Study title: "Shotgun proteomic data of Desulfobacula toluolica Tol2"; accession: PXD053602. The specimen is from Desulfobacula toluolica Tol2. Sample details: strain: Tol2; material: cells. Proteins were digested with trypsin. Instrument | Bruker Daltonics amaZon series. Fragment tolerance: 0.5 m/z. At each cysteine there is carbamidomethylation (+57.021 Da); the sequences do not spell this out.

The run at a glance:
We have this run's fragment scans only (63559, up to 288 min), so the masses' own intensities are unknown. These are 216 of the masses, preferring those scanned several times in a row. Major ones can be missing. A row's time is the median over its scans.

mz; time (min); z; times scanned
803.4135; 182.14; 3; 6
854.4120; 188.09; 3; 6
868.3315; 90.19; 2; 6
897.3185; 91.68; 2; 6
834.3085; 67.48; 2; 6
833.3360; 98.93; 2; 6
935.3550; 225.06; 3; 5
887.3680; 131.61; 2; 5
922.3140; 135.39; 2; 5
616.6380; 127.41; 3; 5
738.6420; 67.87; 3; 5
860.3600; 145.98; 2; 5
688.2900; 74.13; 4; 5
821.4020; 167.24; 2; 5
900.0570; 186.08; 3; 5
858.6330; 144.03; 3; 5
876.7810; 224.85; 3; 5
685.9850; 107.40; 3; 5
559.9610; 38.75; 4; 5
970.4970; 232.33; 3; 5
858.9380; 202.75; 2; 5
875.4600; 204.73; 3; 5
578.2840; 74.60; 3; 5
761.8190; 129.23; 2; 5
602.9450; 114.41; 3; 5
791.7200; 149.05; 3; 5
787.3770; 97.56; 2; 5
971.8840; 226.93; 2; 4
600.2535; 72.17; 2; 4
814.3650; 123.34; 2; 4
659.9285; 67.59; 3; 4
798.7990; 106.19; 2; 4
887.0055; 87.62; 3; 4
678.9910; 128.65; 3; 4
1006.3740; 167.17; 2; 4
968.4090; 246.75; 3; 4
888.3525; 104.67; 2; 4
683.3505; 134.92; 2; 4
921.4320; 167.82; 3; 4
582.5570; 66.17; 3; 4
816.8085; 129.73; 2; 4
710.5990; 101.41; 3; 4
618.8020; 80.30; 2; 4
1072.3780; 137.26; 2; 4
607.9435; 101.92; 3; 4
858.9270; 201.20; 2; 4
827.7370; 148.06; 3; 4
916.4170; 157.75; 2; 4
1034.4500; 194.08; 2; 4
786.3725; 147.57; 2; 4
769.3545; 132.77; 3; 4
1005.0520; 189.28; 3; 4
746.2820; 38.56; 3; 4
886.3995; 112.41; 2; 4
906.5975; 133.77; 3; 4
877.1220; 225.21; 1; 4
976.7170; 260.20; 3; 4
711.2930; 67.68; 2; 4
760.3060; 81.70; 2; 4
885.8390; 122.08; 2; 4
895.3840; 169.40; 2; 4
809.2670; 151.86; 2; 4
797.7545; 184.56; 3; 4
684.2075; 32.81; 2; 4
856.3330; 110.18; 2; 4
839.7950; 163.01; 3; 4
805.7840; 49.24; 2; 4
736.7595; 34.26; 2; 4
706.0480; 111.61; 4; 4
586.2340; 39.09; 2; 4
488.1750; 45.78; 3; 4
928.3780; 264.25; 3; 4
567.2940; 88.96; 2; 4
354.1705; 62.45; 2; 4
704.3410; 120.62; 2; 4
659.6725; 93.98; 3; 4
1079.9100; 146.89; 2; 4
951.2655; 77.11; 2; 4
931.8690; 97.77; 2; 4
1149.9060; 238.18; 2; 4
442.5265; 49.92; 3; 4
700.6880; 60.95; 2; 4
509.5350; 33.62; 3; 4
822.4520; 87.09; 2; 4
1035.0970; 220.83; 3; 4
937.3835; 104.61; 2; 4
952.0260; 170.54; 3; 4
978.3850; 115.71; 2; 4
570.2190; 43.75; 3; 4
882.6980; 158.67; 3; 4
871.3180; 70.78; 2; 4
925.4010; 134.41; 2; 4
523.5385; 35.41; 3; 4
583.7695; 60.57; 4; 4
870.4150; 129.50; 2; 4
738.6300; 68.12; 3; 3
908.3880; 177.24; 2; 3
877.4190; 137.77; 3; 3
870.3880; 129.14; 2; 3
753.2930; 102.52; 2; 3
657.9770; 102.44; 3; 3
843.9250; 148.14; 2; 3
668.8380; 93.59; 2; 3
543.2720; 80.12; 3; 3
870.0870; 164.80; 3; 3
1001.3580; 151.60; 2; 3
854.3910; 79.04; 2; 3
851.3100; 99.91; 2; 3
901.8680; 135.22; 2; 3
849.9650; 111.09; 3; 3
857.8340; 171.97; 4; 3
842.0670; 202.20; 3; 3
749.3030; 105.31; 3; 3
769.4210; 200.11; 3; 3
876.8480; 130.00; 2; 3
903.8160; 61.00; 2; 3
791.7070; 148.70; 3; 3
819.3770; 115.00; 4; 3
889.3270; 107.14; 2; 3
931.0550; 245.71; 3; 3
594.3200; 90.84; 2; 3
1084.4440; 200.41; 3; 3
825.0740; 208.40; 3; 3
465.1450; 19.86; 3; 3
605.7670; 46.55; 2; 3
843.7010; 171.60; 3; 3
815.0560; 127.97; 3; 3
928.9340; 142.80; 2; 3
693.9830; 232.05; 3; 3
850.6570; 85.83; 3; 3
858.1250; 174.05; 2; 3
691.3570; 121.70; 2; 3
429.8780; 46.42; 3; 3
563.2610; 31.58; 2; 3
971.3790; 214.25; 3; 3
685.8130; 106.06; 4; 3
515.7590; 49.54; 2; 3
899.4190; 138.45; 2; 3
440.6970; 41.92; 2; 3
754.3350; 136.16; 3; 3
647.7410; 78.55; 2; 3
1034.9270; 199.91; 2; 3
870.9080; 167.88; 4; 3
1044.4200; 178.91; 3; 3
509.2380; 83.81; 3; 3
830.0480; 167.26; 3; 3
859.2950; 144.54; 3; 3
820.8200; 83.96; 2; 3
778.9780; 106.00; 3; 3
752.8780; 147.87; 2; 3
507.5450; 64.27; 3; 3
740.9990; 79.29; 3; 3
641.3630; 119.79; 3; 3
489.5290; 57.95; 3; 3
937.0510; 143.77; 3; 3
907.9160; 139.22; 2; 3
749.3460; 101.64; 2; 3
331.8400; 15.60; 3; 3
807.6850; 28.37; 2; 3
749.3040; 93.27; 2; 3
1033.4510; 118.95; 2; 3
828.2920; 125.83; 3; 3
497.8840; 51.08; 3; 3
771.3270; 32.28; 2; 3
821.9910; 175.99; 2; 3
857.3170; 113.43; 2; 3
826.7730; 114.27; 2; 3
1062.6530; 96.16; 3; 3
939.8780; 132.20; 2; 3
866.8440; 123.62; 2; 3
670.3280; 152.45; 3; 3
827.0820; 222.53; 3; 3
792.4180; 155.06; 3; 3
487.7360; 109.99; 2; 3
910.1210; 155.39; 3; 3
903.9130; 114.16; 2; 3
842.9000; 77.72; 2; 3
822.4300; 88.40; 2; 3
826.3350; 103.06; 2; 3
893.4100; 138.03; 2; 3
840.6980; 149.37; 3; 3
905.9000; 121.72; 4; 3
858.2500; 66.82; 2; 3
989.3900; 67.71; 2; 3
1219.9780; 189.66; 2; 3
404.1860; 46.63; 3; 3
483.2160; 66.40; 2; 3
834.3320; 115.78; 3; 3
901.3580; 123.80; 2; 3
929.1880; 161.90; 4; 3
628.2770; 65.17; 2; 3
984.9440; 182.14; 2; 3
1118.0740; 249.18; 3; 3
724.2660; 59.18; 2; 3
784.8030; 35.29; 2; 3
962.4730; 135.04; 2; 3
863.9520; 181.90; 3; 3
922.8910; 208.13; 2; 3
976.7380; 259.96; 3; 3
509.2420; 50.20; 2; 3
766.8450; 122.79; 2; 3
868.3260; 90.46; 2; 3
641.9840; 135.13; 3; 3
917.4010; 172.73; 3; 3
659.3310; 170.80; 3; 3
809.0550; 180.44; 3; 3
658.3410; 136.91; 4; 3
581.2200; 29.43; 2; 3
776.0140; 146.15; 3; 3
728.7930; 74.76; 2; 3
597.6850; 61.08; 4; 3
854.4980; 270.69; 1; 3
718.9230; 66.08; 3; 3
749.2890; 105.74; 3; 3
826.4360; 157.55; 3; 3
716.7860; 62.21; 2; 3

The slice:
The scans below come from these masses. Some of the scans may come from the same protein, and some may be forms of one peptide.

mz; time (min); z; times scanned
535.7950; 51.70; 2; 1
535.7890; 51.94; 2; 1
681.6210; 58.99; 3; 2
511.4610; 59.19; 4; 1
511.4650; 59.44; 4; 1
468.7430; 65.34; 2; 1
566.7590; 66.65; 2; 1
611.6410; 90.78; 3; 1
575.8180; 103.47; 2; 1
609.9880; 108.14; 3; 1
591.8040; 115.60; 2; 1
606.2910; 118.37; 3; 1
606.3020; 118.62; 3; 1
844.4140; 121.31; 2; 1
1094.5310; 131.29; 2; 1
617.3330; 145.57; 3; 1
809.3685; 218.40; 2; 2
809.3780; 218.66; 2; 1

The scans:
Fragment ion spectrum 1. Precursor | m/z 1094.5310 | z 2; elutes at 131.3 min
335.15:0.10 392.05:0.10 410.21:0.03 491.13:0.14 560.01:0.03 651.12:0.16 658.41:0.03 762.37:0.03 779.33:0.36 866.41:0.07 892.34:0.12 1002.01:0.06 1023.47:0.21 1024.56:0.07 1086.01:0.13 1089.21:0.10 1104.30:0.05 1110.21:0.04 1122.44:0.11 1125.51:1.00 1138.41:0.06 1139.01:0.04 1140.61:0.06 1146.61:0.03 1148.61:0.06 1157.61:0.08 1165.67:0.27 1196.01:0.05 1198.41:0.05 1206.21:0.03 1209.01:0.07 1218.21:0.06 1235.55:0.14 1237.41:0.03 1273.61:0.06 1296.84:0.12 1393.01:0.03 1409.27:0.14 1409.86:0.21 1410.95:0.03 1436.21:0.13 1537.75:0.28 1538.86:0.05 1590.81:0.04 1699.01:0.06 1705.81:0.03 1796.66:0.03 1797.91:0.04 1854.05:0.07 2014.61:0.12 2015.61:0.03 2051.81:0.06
Peptide call: ANPAVVNAESLVMIQCVGCR
Estimated confidence: 99%
Not ruled out: n/a
Ions assigned: y6 (779.33); b15 (1537.75); b12 (1165.67); y8 (1023.47); b14 (1409.86); y5 (651.12); y4 (491.13); y10 (1235.55); b13 (1296.84); y7 (892.34); y9 (1122.44); y3 (392.05); y2 (335.15); b18 (1854.05); b9 (866.41); y8 M+1 (1024.56); y18²⁺ (1002.01); b12-NH3 (1148.61); b15 M+1 (1538.86); b17 (1796.66); b14 M+1 (1410.95)

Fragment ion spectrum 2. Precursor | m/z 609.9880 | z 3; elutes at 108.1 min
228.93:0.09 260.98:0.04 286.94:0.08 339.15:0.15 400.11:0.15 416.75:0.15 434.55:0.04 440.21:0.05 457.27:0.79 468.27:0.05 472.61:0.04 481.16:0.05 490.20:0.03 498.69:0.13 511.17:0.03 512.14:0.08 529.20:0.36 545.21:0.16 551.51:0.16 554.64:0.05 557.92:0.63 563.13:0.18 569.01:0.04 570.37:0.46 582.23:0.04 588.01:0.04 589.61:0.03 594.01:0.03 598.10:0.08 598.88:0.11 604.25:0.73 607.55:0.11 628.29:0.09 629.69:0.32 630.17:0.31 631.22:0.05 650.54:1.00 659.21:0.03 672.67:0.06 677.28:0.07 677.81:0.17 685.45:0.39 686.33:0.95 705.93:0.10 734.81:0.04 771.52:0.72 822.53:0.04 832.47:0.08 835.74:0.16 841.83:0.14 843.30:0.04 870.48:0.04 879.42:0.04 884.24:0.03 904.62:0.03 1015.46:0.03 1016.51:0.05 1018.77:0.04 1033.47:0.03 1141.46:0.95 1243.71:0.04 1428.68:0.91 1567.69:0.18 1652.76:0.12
Peptide call: ASQLEPLKEFDLPVNK
Estimated confidence: 99%
Not ruled out: n/a
Ions assigned: y11²⁺ (650.54); b12²⁺ (686.33); y12 (1428.68); y4 (457.27); p-H2O³⁺ (604.25); y13²⁺ (771.52); y5 (570.37); y6 (685.45); b5 (529.20); b11²⁺ (629.69); b14 (1567.69); b10-H2O²⁺ (563.13); y9²⁺ (545.21); y14-H2O³⁺ (551.51); y14²⁺ (835.74); b4 (400.11); y7²⁺ (416.75); b15²⁺ (841.83); b9²⁺ (498.69); y14-NH3 (1652.76); y12-H2O²⁺ (705.93); y4²⁺ (228.93); y7 (832.47); b5-NH3 (512.14); b3 (286.94); b12-H2O²⁺ (677.28); y8²⁺ (481.16); y4-NH3 (440.21); y15²⁺ (879.42); y2 (260.98); b13²⁺ (734.81); b5-H2O (511.17)

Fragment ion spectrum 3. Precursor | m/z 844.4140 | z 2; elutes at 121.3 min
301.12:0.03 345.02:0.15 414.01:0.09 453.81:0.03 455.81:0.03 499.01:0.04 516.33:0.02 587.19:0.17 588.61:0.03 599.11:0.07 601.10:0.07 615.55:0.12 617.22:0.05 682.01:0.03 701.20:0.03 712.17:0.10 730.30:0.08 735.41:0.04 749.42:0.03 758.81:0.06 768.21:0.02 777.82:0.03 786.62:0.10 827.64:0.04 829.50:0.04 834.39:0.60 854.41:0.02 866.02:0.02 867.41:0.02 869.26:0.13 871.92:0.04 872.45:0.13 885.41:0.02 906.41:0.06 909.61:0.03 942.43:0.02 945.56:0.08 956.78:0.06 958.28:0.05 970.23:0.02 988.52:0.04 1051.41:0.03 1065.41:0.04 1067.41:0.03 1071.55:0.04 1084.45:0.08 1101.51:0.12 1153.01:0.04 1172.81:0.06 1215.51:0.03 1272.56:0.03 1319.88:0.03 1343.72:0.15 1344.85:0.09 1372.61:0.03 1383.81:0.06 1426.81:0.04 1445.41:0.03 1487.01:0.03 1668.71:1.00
Peptide call: DGPVFTLEEINQTPK
Estimated confidence: 99%
Not ruled out: n/a
Ions assigned: y5 (587.19); y3 (345.02); b12 (1343.72); b10 (1101.51); b7-H2O (712.17); y14²⁺ (786.62); b12 M+1 (1344.85); b7 (730.30); b10-NH3 (1084.45); b6-H2O (599.11); y8 (958.28); b6 (617.22); y7 (829.50); b13-H2O (1426.81); y9 (1071.55); b9 (988.52); b11 (1215.51); b5 (516.33)

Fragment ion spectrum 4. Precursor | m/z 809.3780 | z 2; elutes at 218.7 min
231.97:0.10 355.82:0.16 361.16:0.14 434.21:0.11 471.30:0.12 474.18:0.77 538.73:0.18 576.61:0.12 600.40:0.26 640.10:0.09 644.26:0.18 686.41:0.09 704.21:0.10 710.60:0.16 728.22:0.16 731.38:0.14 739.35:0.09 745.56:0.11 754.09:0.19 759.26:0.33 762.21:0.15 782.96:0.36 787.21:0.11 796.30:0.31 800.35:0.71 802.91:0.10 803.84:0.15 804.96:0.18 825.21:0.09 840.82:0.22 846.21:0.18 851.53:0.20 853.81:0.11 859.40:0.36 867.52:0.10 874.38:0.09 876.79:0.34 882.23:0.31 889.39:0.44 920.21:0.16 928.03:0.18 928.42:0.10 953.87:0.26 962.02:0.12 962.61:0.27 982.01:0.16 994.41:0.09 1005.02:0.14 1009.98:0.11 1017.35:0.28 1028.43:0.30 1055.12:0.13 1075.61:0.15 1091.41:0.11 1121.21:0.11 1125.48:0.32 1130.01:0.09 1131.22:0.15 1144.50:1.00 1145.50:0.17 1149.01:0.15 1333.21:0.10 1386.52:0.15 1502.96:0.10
Peptide call: EDIIEQMDAVLENV
Estimated confidence: 99%
Not ruled out: n/a
Ions assigned: b10 (1144.50); y4 (474.18); p-H2O²⁺ (800.35); b7 (859.40); y7 (759.26); b9-NH3 (1028.43); b5 (600.40); y6 (644.26); b10 M+1 (1145.50); b6 (728.22); b12 (1386.52); y3 (361.16); b4 (471.30); y2 (231.97)

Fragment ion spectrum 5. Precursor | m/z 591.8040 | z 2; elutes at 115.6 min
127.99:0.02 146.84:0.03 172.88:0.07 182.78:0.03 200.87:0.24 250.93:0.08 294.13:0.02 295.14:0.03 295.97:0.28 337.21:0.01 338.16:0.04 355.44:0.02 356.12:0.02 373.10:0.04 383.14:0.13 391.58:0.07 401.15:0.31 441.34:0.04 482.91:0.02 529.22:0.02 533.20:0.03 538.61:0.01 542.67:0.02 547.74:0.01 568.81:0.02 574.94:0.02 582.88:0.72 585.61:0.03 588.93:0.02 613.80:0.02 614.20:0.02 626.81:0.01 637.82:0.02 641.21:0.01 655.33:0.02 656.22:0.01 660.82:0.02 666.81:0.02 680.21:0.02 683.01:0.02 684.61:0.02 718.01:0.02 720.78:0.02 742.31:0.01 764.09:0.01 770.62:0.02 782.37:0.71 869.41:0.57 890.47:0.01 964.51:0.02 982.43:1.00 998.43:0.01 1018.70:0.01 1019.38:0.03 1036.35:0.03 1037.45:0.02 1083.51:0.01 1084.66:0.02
Peptide call: VTLSPDEFFK
Estimated confidence: 99%
Not ruled out: n/a
Ions assigned: y8 (982.43); p-H2O²⁺ (582.88); y6 (782.37); y7 (869.41); b4 (401.15); b3-H2O (295.97); b2 (200.87); b4-H2O (383.14); a2 (172.88); y6²⁺ (391.58); y3 (441.34); a4 (373.10); y1 (146.84); b9 (1036.35); y9-H2O²⁺ (533.20); y2 (294.13); b9 M+1 (1037.45)

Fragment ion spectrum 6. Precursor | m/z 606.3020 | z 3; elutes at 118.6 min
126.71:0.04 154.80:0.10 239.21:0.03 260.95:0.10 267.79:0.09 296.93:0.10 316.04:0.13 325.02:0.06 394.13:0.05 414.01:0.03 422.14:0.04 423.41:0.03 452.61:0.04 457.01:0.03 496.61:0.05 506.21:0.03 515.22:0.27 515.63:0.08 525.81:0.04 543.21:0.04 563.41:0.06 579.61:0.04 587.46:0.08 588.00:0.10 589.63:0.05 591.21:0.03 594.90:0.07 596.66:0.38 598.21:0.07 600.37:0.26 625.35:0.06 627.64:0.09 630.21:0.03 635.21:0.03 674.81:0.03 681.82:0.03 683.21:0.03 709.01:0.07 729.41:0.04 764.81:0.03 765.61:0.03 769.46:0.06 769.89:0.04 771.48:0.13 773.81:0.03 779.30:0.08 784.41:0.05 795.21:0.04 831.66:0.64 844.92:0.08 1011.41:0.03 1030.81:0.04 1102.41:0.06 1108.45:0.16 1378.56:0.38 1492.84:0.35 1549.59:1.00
Peptide call: GPLGNWYPWDKLENK
Estimated confidence: 99%
Not ruled out: n/a
Ions assigned: y12 (1549.59); y13²⁺ (831.66); y9²⁺ (596.66); y10 (1378.56); y11 (1492.84); y8²⁺ (515.22); p-H2O³⁺ (600.37); y5²⁺ (316.04); b2 (154.80); y2 (260.95); a4 (296.93); y9-H2O²⁺ or y9-NH3²⁺ (588.00); b3 (267.79); b13²⁺ (779.30); b4 (325.02); b6 (625.35); b13-H2O²⁺ (769.89); b5-NH3 (422.14); y8-H2O (1011.41); y8-H2O²⁺ (506.21)

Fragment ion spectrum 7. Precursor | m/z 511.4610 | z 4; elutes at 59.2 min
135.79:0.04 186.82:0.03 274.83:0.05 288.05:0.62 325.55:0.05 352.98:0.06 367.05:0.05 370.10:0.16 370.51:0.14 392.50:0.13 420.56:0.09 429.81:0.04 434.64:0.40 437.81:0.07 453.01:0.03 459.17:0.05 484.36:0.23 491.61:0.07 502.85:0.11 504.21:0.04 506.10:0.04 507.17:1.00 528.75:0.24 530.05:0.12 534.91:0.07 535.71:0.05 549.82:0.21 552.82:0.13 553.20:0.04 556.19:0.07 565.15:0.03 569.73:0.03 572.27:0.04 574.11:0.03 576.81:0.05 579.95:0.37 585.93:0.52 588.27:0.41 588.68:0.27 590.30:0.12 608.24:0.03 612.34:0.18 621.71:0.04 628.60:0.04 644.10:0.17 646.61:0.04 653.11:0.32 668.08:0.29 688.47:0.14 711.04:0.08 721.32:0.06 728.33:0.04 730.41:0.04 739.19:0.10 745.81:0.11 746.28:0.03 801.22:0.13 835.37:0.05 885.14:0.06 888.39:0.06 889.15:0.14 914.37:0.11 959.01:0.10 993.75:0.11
Peptide call: HHYDDAECTIFHNDIR
Estimated confidence: 99%
Not ruled out: n/a
Ions assigned: p-H2O⁴⁺ (507.17); y2 (288.05); b14³⁺ (585.93); y9²⁺ (588.27); b7²⁺ (434.64); y10²⁺ (653.11); b5 (668.08); b6²⁺ (370.10); y11²⁺ (688.47); y6 (801.22); y9³⁺ (392.50); y14³⁺ (590.30); y7 (914.37); y12²⁺ (745.81); b6 (739.19); b10²⁺ (621.71); b4 (553.20); b9²⁺ (565.15)

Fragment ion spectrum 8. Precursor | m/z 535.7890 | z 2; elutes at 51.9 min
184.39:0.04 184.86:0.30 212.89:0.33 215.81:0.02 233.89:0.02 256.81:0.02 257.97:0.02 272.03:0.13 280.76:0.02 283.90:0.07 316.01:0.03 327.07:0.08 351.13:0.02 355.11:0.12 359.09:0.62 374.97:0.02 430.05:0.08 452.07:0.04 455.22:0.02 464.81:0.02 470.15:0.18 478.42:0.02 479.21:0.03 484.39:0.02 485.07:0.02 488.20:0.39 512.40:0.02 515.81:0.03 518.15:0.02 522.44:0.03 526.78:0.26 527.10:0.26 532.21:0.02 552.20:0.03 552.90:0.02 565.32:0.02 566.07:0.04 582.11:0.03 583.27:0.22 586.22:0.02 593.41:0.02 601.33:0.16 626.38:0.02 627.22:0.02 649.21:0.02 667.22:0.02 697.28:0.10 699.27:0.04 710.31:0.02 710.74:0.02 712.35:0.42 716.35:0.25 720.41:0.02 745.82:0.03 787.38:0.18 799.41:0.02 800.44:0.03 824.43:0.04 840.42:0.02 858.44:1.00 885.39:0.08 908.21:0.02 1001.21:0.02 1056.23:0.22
Peptide call: IVAADIESPR
Estimated confidence: 99%
Not ruled out: n/a
Ions assigned: y8 (858.44); y3 (359.09); b7 (712.35); y4 (488.20); b2 (212.89); a2 (184.86); p-H2O²⁺ (526.78); y6 (716.35); b6 (583.27); y7 (787.38); b5 (470.15); y5 (601.33); y2 (272.03); b4 (355.11); y8²⁺ (430.05); a4 (327.07); b5-H2O (452.07); y6-NH3 (699.27); y9²⁺ (479.21); b8 (799.41); y8-H2O (840.42)

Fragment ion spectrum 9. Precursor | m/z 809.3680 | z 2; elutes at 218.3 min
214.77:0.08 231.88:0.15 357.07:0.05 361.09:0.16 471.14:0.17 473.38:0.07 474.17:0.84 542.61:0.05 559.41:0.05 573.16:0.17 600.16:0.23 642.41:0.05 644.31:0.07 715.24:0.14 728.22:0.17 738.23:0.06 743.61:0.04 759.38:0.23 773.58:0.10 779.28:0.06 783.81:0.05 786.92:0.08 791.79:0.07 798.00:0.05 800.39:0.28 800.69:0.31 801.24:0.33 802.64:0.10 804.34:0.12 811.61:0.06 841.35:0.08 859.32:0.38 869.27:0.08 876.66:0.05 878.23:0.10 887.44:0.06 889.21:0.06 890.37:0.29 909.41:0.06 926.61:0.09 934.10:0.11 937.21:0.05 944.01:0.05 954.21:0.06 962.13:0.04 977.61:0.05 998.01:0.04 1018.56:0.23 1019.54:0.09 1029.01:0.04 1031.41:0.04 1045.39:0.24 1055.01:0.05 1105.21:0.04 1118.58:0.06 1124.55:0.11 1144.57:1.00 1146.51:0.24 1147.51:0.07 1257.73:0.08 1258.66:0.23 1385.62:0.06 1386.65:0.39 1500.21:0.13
The same precursor as scan 4 and at about the same time. Recurring here: scan 4's b7, b10, b12, y2, y3, y4, y6 and y7.
Peptide call: EDIIEQMDAVLENV
Estimated confidence: 99%
Not ruled out: n/a
Ions assigned: b10 (1144.57); y4 (474.17); b12 (1386.65); b7 (859.32); p-NH3²⁺ (801.24); p-H2O²⁺ (800.69); y8 (890.37); b9 (1045.39); b5 (600.16); y7 (759.38); y9 (1018.56); y5 (573.16); b4 (471.14); b6 (728.22); y3 (361.09); y2 (231.88); y9 M+1 (1019.54); b7-H2O (841.35); b11 (1257.73); y6 (644.31)

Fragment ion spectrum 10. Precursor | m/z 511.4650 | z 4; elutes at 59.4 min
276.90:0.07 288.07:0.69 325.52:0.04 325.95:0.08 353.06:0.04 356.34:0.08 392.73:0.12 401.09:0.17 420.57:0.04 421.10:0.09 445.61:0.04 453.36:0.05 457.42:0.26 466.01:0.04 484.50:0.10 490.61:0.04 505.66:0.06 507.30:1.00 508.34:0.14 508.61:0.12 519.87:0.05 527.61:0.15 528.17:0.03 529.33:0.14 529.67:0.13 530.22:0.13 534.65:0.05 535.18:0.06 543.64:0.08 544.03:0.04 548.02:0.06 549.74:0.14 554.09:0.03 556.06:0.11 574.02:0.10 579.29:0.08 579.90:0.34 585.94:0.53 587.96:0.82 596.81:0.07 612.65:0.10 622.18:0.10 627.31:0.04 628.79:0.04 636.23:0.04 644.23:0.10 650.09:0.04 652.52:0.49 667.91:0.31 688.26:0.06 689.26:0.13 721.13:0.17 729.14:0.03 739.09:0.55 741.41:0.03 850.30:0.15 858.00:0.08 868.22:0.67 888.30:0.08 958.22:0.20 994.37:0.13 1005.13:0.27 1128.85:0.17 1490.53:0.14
Same precursor as scan 7 and at about the same time. Recurring here: that scan's b6, b10²⁺, b14³⁺, y2, y9²⁺, y9³⁺ and y11²⁺.
Peptide call: HHYDDAECTIFHNDIR
Estimated confidence: 99%
Not ruled out: n/a
Ions assigned: y9²⁺ (587.96); y2 (288.07); b7 (868.22); b6 (739.09); b14³⁺ (585.94); y10²⁺ (652.52); y6²⁺ (401.09); b6-H2O (721.13); b7-H2O (850.30); y12 (1490.53); y8²⁺ (508.61); y9³⁺ (392.73); b9-H2O²⁺ (556.06); b10-H2O²⁺ (612.65); b10²⁺ (622.18); y10-NH3²⁺ or y10-H2O²⁺ (644.23); b3-NH3 (421.10); y9-H2O²⁺ (579.29); b4²⁺ (276.90); y11²⁺ (688.26); b4-H2O (535.18); b8-H2O²⁺ (505.66); y5-H2O (636.23); b5-H2O (650.09)

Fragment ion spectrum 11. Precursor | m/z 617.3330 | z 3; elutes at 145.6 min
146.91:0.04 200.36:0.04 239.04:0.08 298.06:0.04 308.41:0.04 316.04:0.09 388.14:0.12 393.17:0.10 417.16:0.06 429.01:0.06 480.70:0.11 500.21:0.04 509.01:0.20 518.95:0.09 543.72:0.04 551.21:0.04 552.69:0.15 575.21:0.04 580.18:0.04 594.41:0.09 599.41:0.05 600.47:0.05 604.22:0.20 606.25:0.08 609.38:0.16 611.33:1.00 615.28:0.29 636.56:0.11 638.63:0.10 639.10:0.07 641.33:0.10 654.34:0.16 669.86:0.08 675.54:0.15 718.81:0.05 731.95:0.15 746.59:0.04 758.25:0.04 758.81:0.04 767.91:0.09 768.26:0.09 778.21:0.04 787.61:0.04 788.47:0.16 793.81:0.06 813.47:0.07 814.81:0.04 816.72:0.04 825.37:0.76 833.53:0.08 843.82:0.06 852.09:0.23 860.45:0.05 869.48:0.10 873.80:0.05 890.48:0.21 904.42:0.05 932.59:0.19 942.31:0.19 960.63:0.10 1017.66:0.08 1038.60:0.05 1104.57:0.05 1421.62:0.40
Peptide call: LSDIDRLFGSMNLLQK
Estimated confidence: 99%
Not ruled out: n/a
Ions assigned: p-H2O³⁺ (611.33); y14²⁺ (825.37); y12 (1421.62); y5 (615.28); y8 (890.48); b9²⁺ (509.01); b11-H2O²⁺ (609.38); b14²⁺ (788.47); y11²⁺ (654.34); b12²⁺ (675.54); b13²⁺ (731.95); b10²⁺ (552.69); y3 (388.14); b8²⁺ (480.70); b8 (960.63); y9²⁺ (518.95); y13²⁺ (767.91); b3 (316.04); b9 (1017.66); y7 (833.53); b7 (813.47); y7²⁺ (417.16); b4 (429.01); b10 (1104.57); b9-H2O²⁺ (500.21); b10-H2O²⁺ (543.72); y1 (146.91); y5²⁺ (308.41); b3-H2O (298.06); y13-H2O²⁺ (758.81)

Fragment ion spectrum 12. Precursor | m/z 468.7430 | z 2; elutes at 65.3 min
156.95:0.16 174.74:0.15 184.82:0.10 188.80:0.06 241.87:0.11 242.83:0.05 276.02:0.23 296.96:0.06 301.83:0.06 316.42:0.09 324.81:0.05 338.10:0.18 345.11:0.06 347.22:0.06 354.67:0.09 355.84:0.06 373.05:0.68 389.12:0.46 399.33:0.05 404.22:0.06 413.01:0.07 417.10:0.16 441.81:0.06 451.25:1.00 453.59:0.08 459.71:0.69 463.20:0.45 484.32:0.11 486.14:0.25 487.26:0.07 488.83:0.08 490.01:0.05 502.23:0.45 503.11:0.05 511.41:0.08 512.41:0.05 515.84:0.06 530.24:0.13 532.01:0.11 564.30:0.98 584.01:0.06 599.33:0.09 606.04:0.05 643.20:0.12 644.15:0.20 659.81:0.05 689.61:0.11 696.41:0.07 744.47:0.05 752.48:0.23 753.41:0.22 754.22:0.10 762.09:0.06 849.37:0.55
Peptide call: SPGMLLYR
Estimated confidence: 99%
Not ruled out: n/a
Ions assigned: y3 (451.25); y4 (564.30); p-H2O²⁺ (459.71); b4 (373.05); y7 (849.37); b5 (486.14); y6 (752.48); y2 (338.10); a2 or y1-H2O (156.95); b3 (241.87); b2 (184.82); b6 (599.33); b5 M+1 (487.26); a4 (345.11); b7-H2O (744.47)

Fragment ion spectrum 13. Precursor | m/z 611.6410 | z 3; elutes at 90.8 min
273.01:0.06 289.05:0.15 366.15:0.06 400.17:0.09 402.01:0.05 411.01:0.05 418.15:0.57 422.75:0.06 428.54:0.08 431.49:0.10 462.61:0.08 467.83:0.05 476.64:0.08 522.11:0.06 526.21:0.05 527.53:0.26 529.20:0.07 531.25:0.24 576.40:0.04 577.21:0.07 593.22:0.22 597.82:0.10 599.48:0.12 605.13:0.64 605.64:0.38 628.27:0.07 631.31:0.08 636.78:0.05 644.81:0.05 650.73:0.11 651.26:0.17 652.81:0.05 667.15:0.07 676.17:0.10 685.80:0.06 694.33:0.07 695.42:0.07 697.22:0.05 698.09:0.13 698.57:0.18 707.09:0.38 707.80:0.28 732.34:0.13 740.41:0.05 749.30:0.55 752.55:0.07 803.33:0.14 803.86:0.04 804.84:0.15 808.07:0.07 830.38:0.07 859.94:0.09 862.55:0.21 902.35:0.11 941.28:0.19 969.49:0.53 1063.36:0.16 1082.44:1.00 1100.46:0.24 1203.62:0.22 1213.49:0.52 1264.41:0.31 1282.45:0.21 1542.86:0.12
Peptide call: LGYQEHQIIMSLENR picked at isotope +2
Estimated confidence: 98%
Not ruled out: n/a
Ions assigned: b9 (1082.44); p-H2O³⁺ (605.13); y3 (418.15); y6 (749.30); b8 (969.49); b10 (1213.49); b12²⁺ (707.09); y4 (531.25); y7 (862.55); b12-H2O²⁺ (698.57); b11²⁺ (651.26); y2 (289.05); y6-NH3 (732.34); b13 (1542.86); y7²⁺ (431.49); y3-H2O (400.17); b8-NH3²⁺ or b8-H2O²⁺ (476.64); b7²⁺ (428.54); y7-H2O²⁺ (422.75); y11²⁺ (685.80); y12-H2O²⁺ (740.41)

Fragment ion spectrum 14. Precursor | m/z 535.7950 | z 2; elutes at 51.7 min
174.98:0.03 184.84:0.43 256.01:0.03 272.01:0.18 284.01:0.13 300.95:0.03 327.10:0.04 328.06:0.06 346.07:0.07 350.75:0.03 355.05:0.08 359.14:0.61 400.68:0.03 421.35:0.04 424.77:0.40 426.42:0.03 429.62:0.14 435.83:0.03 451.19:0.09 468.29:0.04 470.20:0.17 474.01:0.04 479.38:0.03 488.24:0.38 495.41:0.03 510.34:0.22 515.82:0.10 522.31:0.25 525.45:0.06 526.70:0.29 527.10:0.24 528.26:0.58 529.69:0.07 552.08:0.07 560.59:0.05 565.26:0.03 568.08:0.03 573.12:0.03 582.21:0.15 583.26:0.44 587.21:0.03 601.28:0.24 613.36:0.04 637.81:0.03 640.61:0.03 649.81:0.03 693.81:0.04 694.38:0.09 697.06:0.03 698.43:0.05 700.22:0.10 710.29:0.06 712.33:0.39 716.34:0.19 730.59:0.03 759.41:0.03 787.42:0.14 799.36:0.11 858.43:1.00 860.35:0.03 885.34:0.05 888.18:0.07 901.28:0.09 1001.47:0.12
Same precursor as scan 8 and at about the same time. Recurring here: that scan's y3, y4, y5, y6, y7, y8, y8²⁺ and y9²⁺.
Peptide call: IVAADIESPR
Estimated confidence: 99%
Not ruled out: n/a
Ions assigned: y8 (858.43); y3 (359.14); b6 (583.26); b7 (712.33); y4 (488.24); p-H2O²⁺ (526.70); y5 (601.28); y6 (716.34); y2 (272.01); b5 or y4-H2O (470.20); y7 (787.42); y8²⁺ (429.62); b3 (284.01); b8 (799.36); b7-H2O (694.38); b4 (355.05); a4 (327.10); y9²⁺ (479.38); y1 (174.98); b6-H2O (565.26)

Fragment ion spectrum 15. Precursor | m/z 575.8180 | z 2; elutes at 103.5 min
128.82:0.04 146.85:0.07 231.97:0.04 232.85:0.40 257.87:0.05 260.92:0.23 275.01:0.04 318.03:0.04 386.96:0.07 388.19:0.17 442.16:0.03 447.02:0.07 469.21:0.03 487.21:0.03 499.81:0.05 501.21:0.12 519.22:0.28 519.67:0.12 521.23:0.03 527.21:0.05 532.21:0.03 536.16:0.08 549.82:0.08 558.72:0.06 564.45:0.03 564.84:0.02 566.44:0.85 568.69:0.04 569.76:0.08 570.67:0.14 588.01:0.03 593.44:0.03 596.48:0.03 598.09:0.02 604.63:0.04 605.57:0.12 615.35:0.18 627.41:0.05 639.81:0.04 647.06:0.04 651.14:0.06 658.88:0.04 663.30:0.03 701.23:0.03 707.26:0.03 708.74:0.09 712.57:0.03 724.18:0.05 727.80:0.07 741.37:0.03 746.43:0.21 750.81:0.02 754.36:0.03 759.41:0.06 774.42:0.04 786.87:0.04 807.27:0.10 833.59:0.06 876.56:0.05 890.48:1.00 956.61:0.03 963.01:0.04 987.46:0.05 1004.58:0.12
Relative to scan 11, this peptide measures about 699.36 Da lighter. Shared peaks include that scan's y3, y5, y8 and y9²⁺. Moved by the same mass: scan 11's b8 to 260.92 (b2 here), b9 to 318.03 (b3 here).
Peptide call: LFGSMNLLQK
Estimated confidence: 99%
Not ruled out: n/a
Ions assigned: y8 (890.48); p-H2O²⁺ (566.44); a2 (232.85); y9²⁺ (519.22); b2 (260.92); y6 (746.43); y5 (615.35); y3 (388.19); b9 (1004.58); y4 (501.21); b5 (536.16); b8 (876.56); b9-NH3 (987.46); b3 (318.03); y2 (275.01)

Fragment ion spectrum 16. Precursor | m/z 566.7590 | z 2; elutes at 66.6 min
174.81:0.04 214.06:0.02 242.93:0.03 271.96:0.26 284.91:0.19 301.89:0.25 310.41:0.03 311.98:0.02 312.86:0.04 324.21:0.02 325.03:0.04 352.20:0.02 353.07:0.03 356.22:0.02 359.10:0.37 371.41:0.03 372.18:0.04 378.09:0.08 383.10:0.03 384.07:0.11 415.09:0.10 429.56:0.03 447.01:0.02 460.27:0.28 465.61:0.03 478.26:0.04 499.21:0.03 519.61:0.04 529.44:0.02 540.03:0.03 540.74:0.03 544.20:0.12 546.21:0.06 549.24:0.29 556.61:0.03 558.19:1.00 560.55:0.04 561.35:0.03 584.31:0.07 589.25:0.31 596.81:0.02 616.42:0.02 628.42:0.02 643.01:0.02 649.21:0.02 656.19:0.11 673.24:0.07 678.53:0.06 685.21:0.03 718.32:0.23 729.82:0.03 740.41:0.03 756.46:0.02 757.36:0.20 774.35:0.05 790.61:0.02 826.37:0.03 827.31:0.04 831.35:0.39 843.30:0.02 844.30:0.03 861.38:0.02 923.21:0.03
Peptide call: WDLEETSPR
Estimated confidence: 99%
Not ruled out: n/a
Ions assigned: p-H2O²⁺ (558.19); y7 (831.35); y3 (359.10); y5 (589.25); y4 (460.27); y2 (271.96); b2 (301.89); y6 (718.32); b4 (544.20); b3 (415.09); b5 (673.24); b6 (774.35); b7 (861.38); b7-H2O (843.30)

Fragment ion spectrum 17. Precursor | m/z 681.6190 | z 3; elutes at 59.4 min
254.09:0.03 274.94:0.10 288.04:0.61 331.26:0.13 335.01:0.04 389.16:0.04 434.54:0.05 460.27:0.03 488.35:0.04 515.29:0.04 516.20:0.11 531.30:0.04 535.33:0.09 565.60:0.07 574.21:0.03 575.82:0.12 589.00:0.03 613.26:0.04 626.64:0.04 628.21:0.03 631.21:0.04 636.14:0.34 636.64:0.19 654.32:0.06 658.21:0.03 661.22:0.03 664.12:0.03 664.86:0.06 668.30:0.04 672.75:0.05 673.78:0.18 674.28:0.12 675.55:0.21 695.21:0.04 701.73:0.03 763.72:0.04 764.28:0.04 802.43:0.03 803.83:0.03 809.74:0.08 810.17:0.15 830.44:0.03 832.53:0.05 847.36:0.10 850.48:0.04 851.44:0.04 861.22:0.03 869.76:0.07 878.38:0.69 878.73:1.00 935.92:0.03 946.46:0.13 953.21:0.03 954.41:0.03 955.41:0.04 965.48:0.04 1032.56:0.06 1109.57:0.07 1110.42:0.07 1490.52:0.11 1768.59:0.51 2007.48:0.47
The same neutral mass as scan 7, in a different charge state and at about the same time. Shared peaks include that scan's b5, b7²⁺ and y2.
Peptide call: HHYDDAECTIFHNDIR
Estimated confidence: 99%
Not ruled out: n/a
Ions assigned: b14²⁺ (878.73); y2 (288.04); y14 (1768.59); y15³⁺ (636.14); p-H2O³⁺ (675.55); y12 (1490.52); b2 (274.94); y5 (654.32); b7²⁺ (434.54); b11²⁺ (695.21); b5 (668.30); b12²⁺ (763.72); y15²⁺ (953.21)

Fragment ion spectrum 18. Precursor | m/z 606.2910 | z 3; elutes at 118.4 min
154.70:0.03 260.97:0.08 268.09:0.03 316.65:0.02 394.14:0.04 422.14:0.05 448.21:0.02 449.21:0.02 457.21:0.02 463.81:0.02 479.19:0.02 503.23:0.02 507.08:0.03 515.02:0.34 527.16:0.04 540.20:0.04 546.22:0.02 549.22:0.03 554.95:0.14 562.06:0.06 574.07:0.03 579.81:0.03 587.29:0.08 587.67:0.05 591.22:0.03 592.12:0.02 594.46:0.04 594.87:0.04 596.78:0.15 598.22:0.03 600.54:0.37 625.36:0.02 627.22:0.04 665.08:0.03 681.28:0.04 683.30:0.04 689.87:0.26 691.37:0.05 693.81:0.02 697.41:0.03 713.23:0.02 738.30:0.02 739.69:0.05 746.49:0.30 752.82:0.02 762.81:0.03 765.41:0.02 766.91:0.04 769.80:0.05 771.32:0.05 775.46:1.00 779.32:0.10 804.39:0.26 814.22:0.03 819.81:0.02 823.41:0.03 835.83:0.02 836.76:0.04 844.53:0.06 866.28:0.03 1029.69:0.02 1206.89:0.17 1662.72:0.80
Same precursor as scan 6 and at about the same time. Recurring here: that scan's b3, b6, b13²⁺, y2, y8²⁺ and y9²⁺.
Peptide call: GPLGNWYPWDKLENK
Estimated confidence: 99%
Not ruled out: n/a
Ions assigned: y12²⁺ (775.46); y13 (1662.72); p-H2O³⁺ (600.54); y8²⁺ (515.02); y6 (746.49); y10²⁺ (689.87); y9²⁺ (596.78); y13³⁺ (554.95); b13²⁺ (779.32); y14³⁺ (587.29); y2 (260.97); b7-NH3 (771.32); b5-NH3 (422.14); b13-H2O²⁺ (769.80); b9-H2O²⁺ (527.16); b3 (268.09); y4 (503.23); b6 (625.36)

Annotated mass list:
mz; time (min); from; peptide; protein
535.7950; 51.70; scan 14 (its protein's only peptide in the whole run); IVAADIESPR; rpsP (rests on one peptide)
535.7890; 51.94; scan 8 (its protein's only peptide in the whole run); IVAADIESPR; rpsP (rests on one peptide)
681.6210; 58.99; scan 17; HHYDDAECTIFHNDIR; bamE1
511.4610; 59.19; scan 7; HHYDDAECTIFHNDIR; bamE1
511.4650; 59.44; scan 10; HHYDDAECTIFHNDIR; bamE1
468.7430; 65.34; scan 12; SPGMLLYR; asrB1
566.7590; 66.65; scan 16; WDLEETSPR; Heat shock protein, Hsp 20 family (K0N7A5)
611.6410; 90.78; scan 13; LGYQEHQIIMSLENR picked at isotope +2; asrB1
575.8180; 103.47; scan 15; LFGSMNLLQK; Heat shock protein, Hsp 20 family (K0N7A5)
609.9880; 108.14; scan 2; ASQLEPLKEFDLPVNK; bamE1
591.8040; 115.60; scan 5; VTLSPDEFFK; bamE1
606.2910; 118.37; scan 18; GPLGNWYPWDKLENK; asrB1
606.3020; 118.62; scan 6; GPLGNWYPWDKLENK; asrB1
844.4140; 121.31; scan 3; DGPVFTLEEINQTPK; asrB1
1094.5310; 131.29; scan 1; ANPAVVNAESLVMIQCVGCR; bamE1
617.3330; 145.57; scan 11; LSDIDRLFGSMNLLQK; Heat shock protein, Hsp 20 family (K0N7A5)
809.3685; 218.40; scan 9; EDIIEQMDAVLENV; bamE1
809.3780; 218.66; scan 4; EDIIEQMDAVLENV; bamE1

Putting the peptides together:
- Scans 1, 2, 4, 5, 7, 9, 10 and 17: 5 peptides of BamE1: predicted heterodisulfide reductase, iron-sulfur subunit A (bamE1, K0NCX2). These scans cover residues 207-222, 502-517, 655-674, 795-804 and 938-951 of its 951 residues.
- Scans 3, 6, 12, 13 and 18: 4 peptides of AsrB1: predicted anaerobic sulfite reductase, subunit B (asrB1, K0NKY6). These scans cover residues 99-113, 154-161, 230-244 and 265-279 of its 281 residues.
- Scans 11, 15 and 16: 3 peptides of Heat shock protein, Hsp 20 family (TOL2_C16830, K0N7A5). These scans cover residues 5-20 and 30-38 of its 139 residues.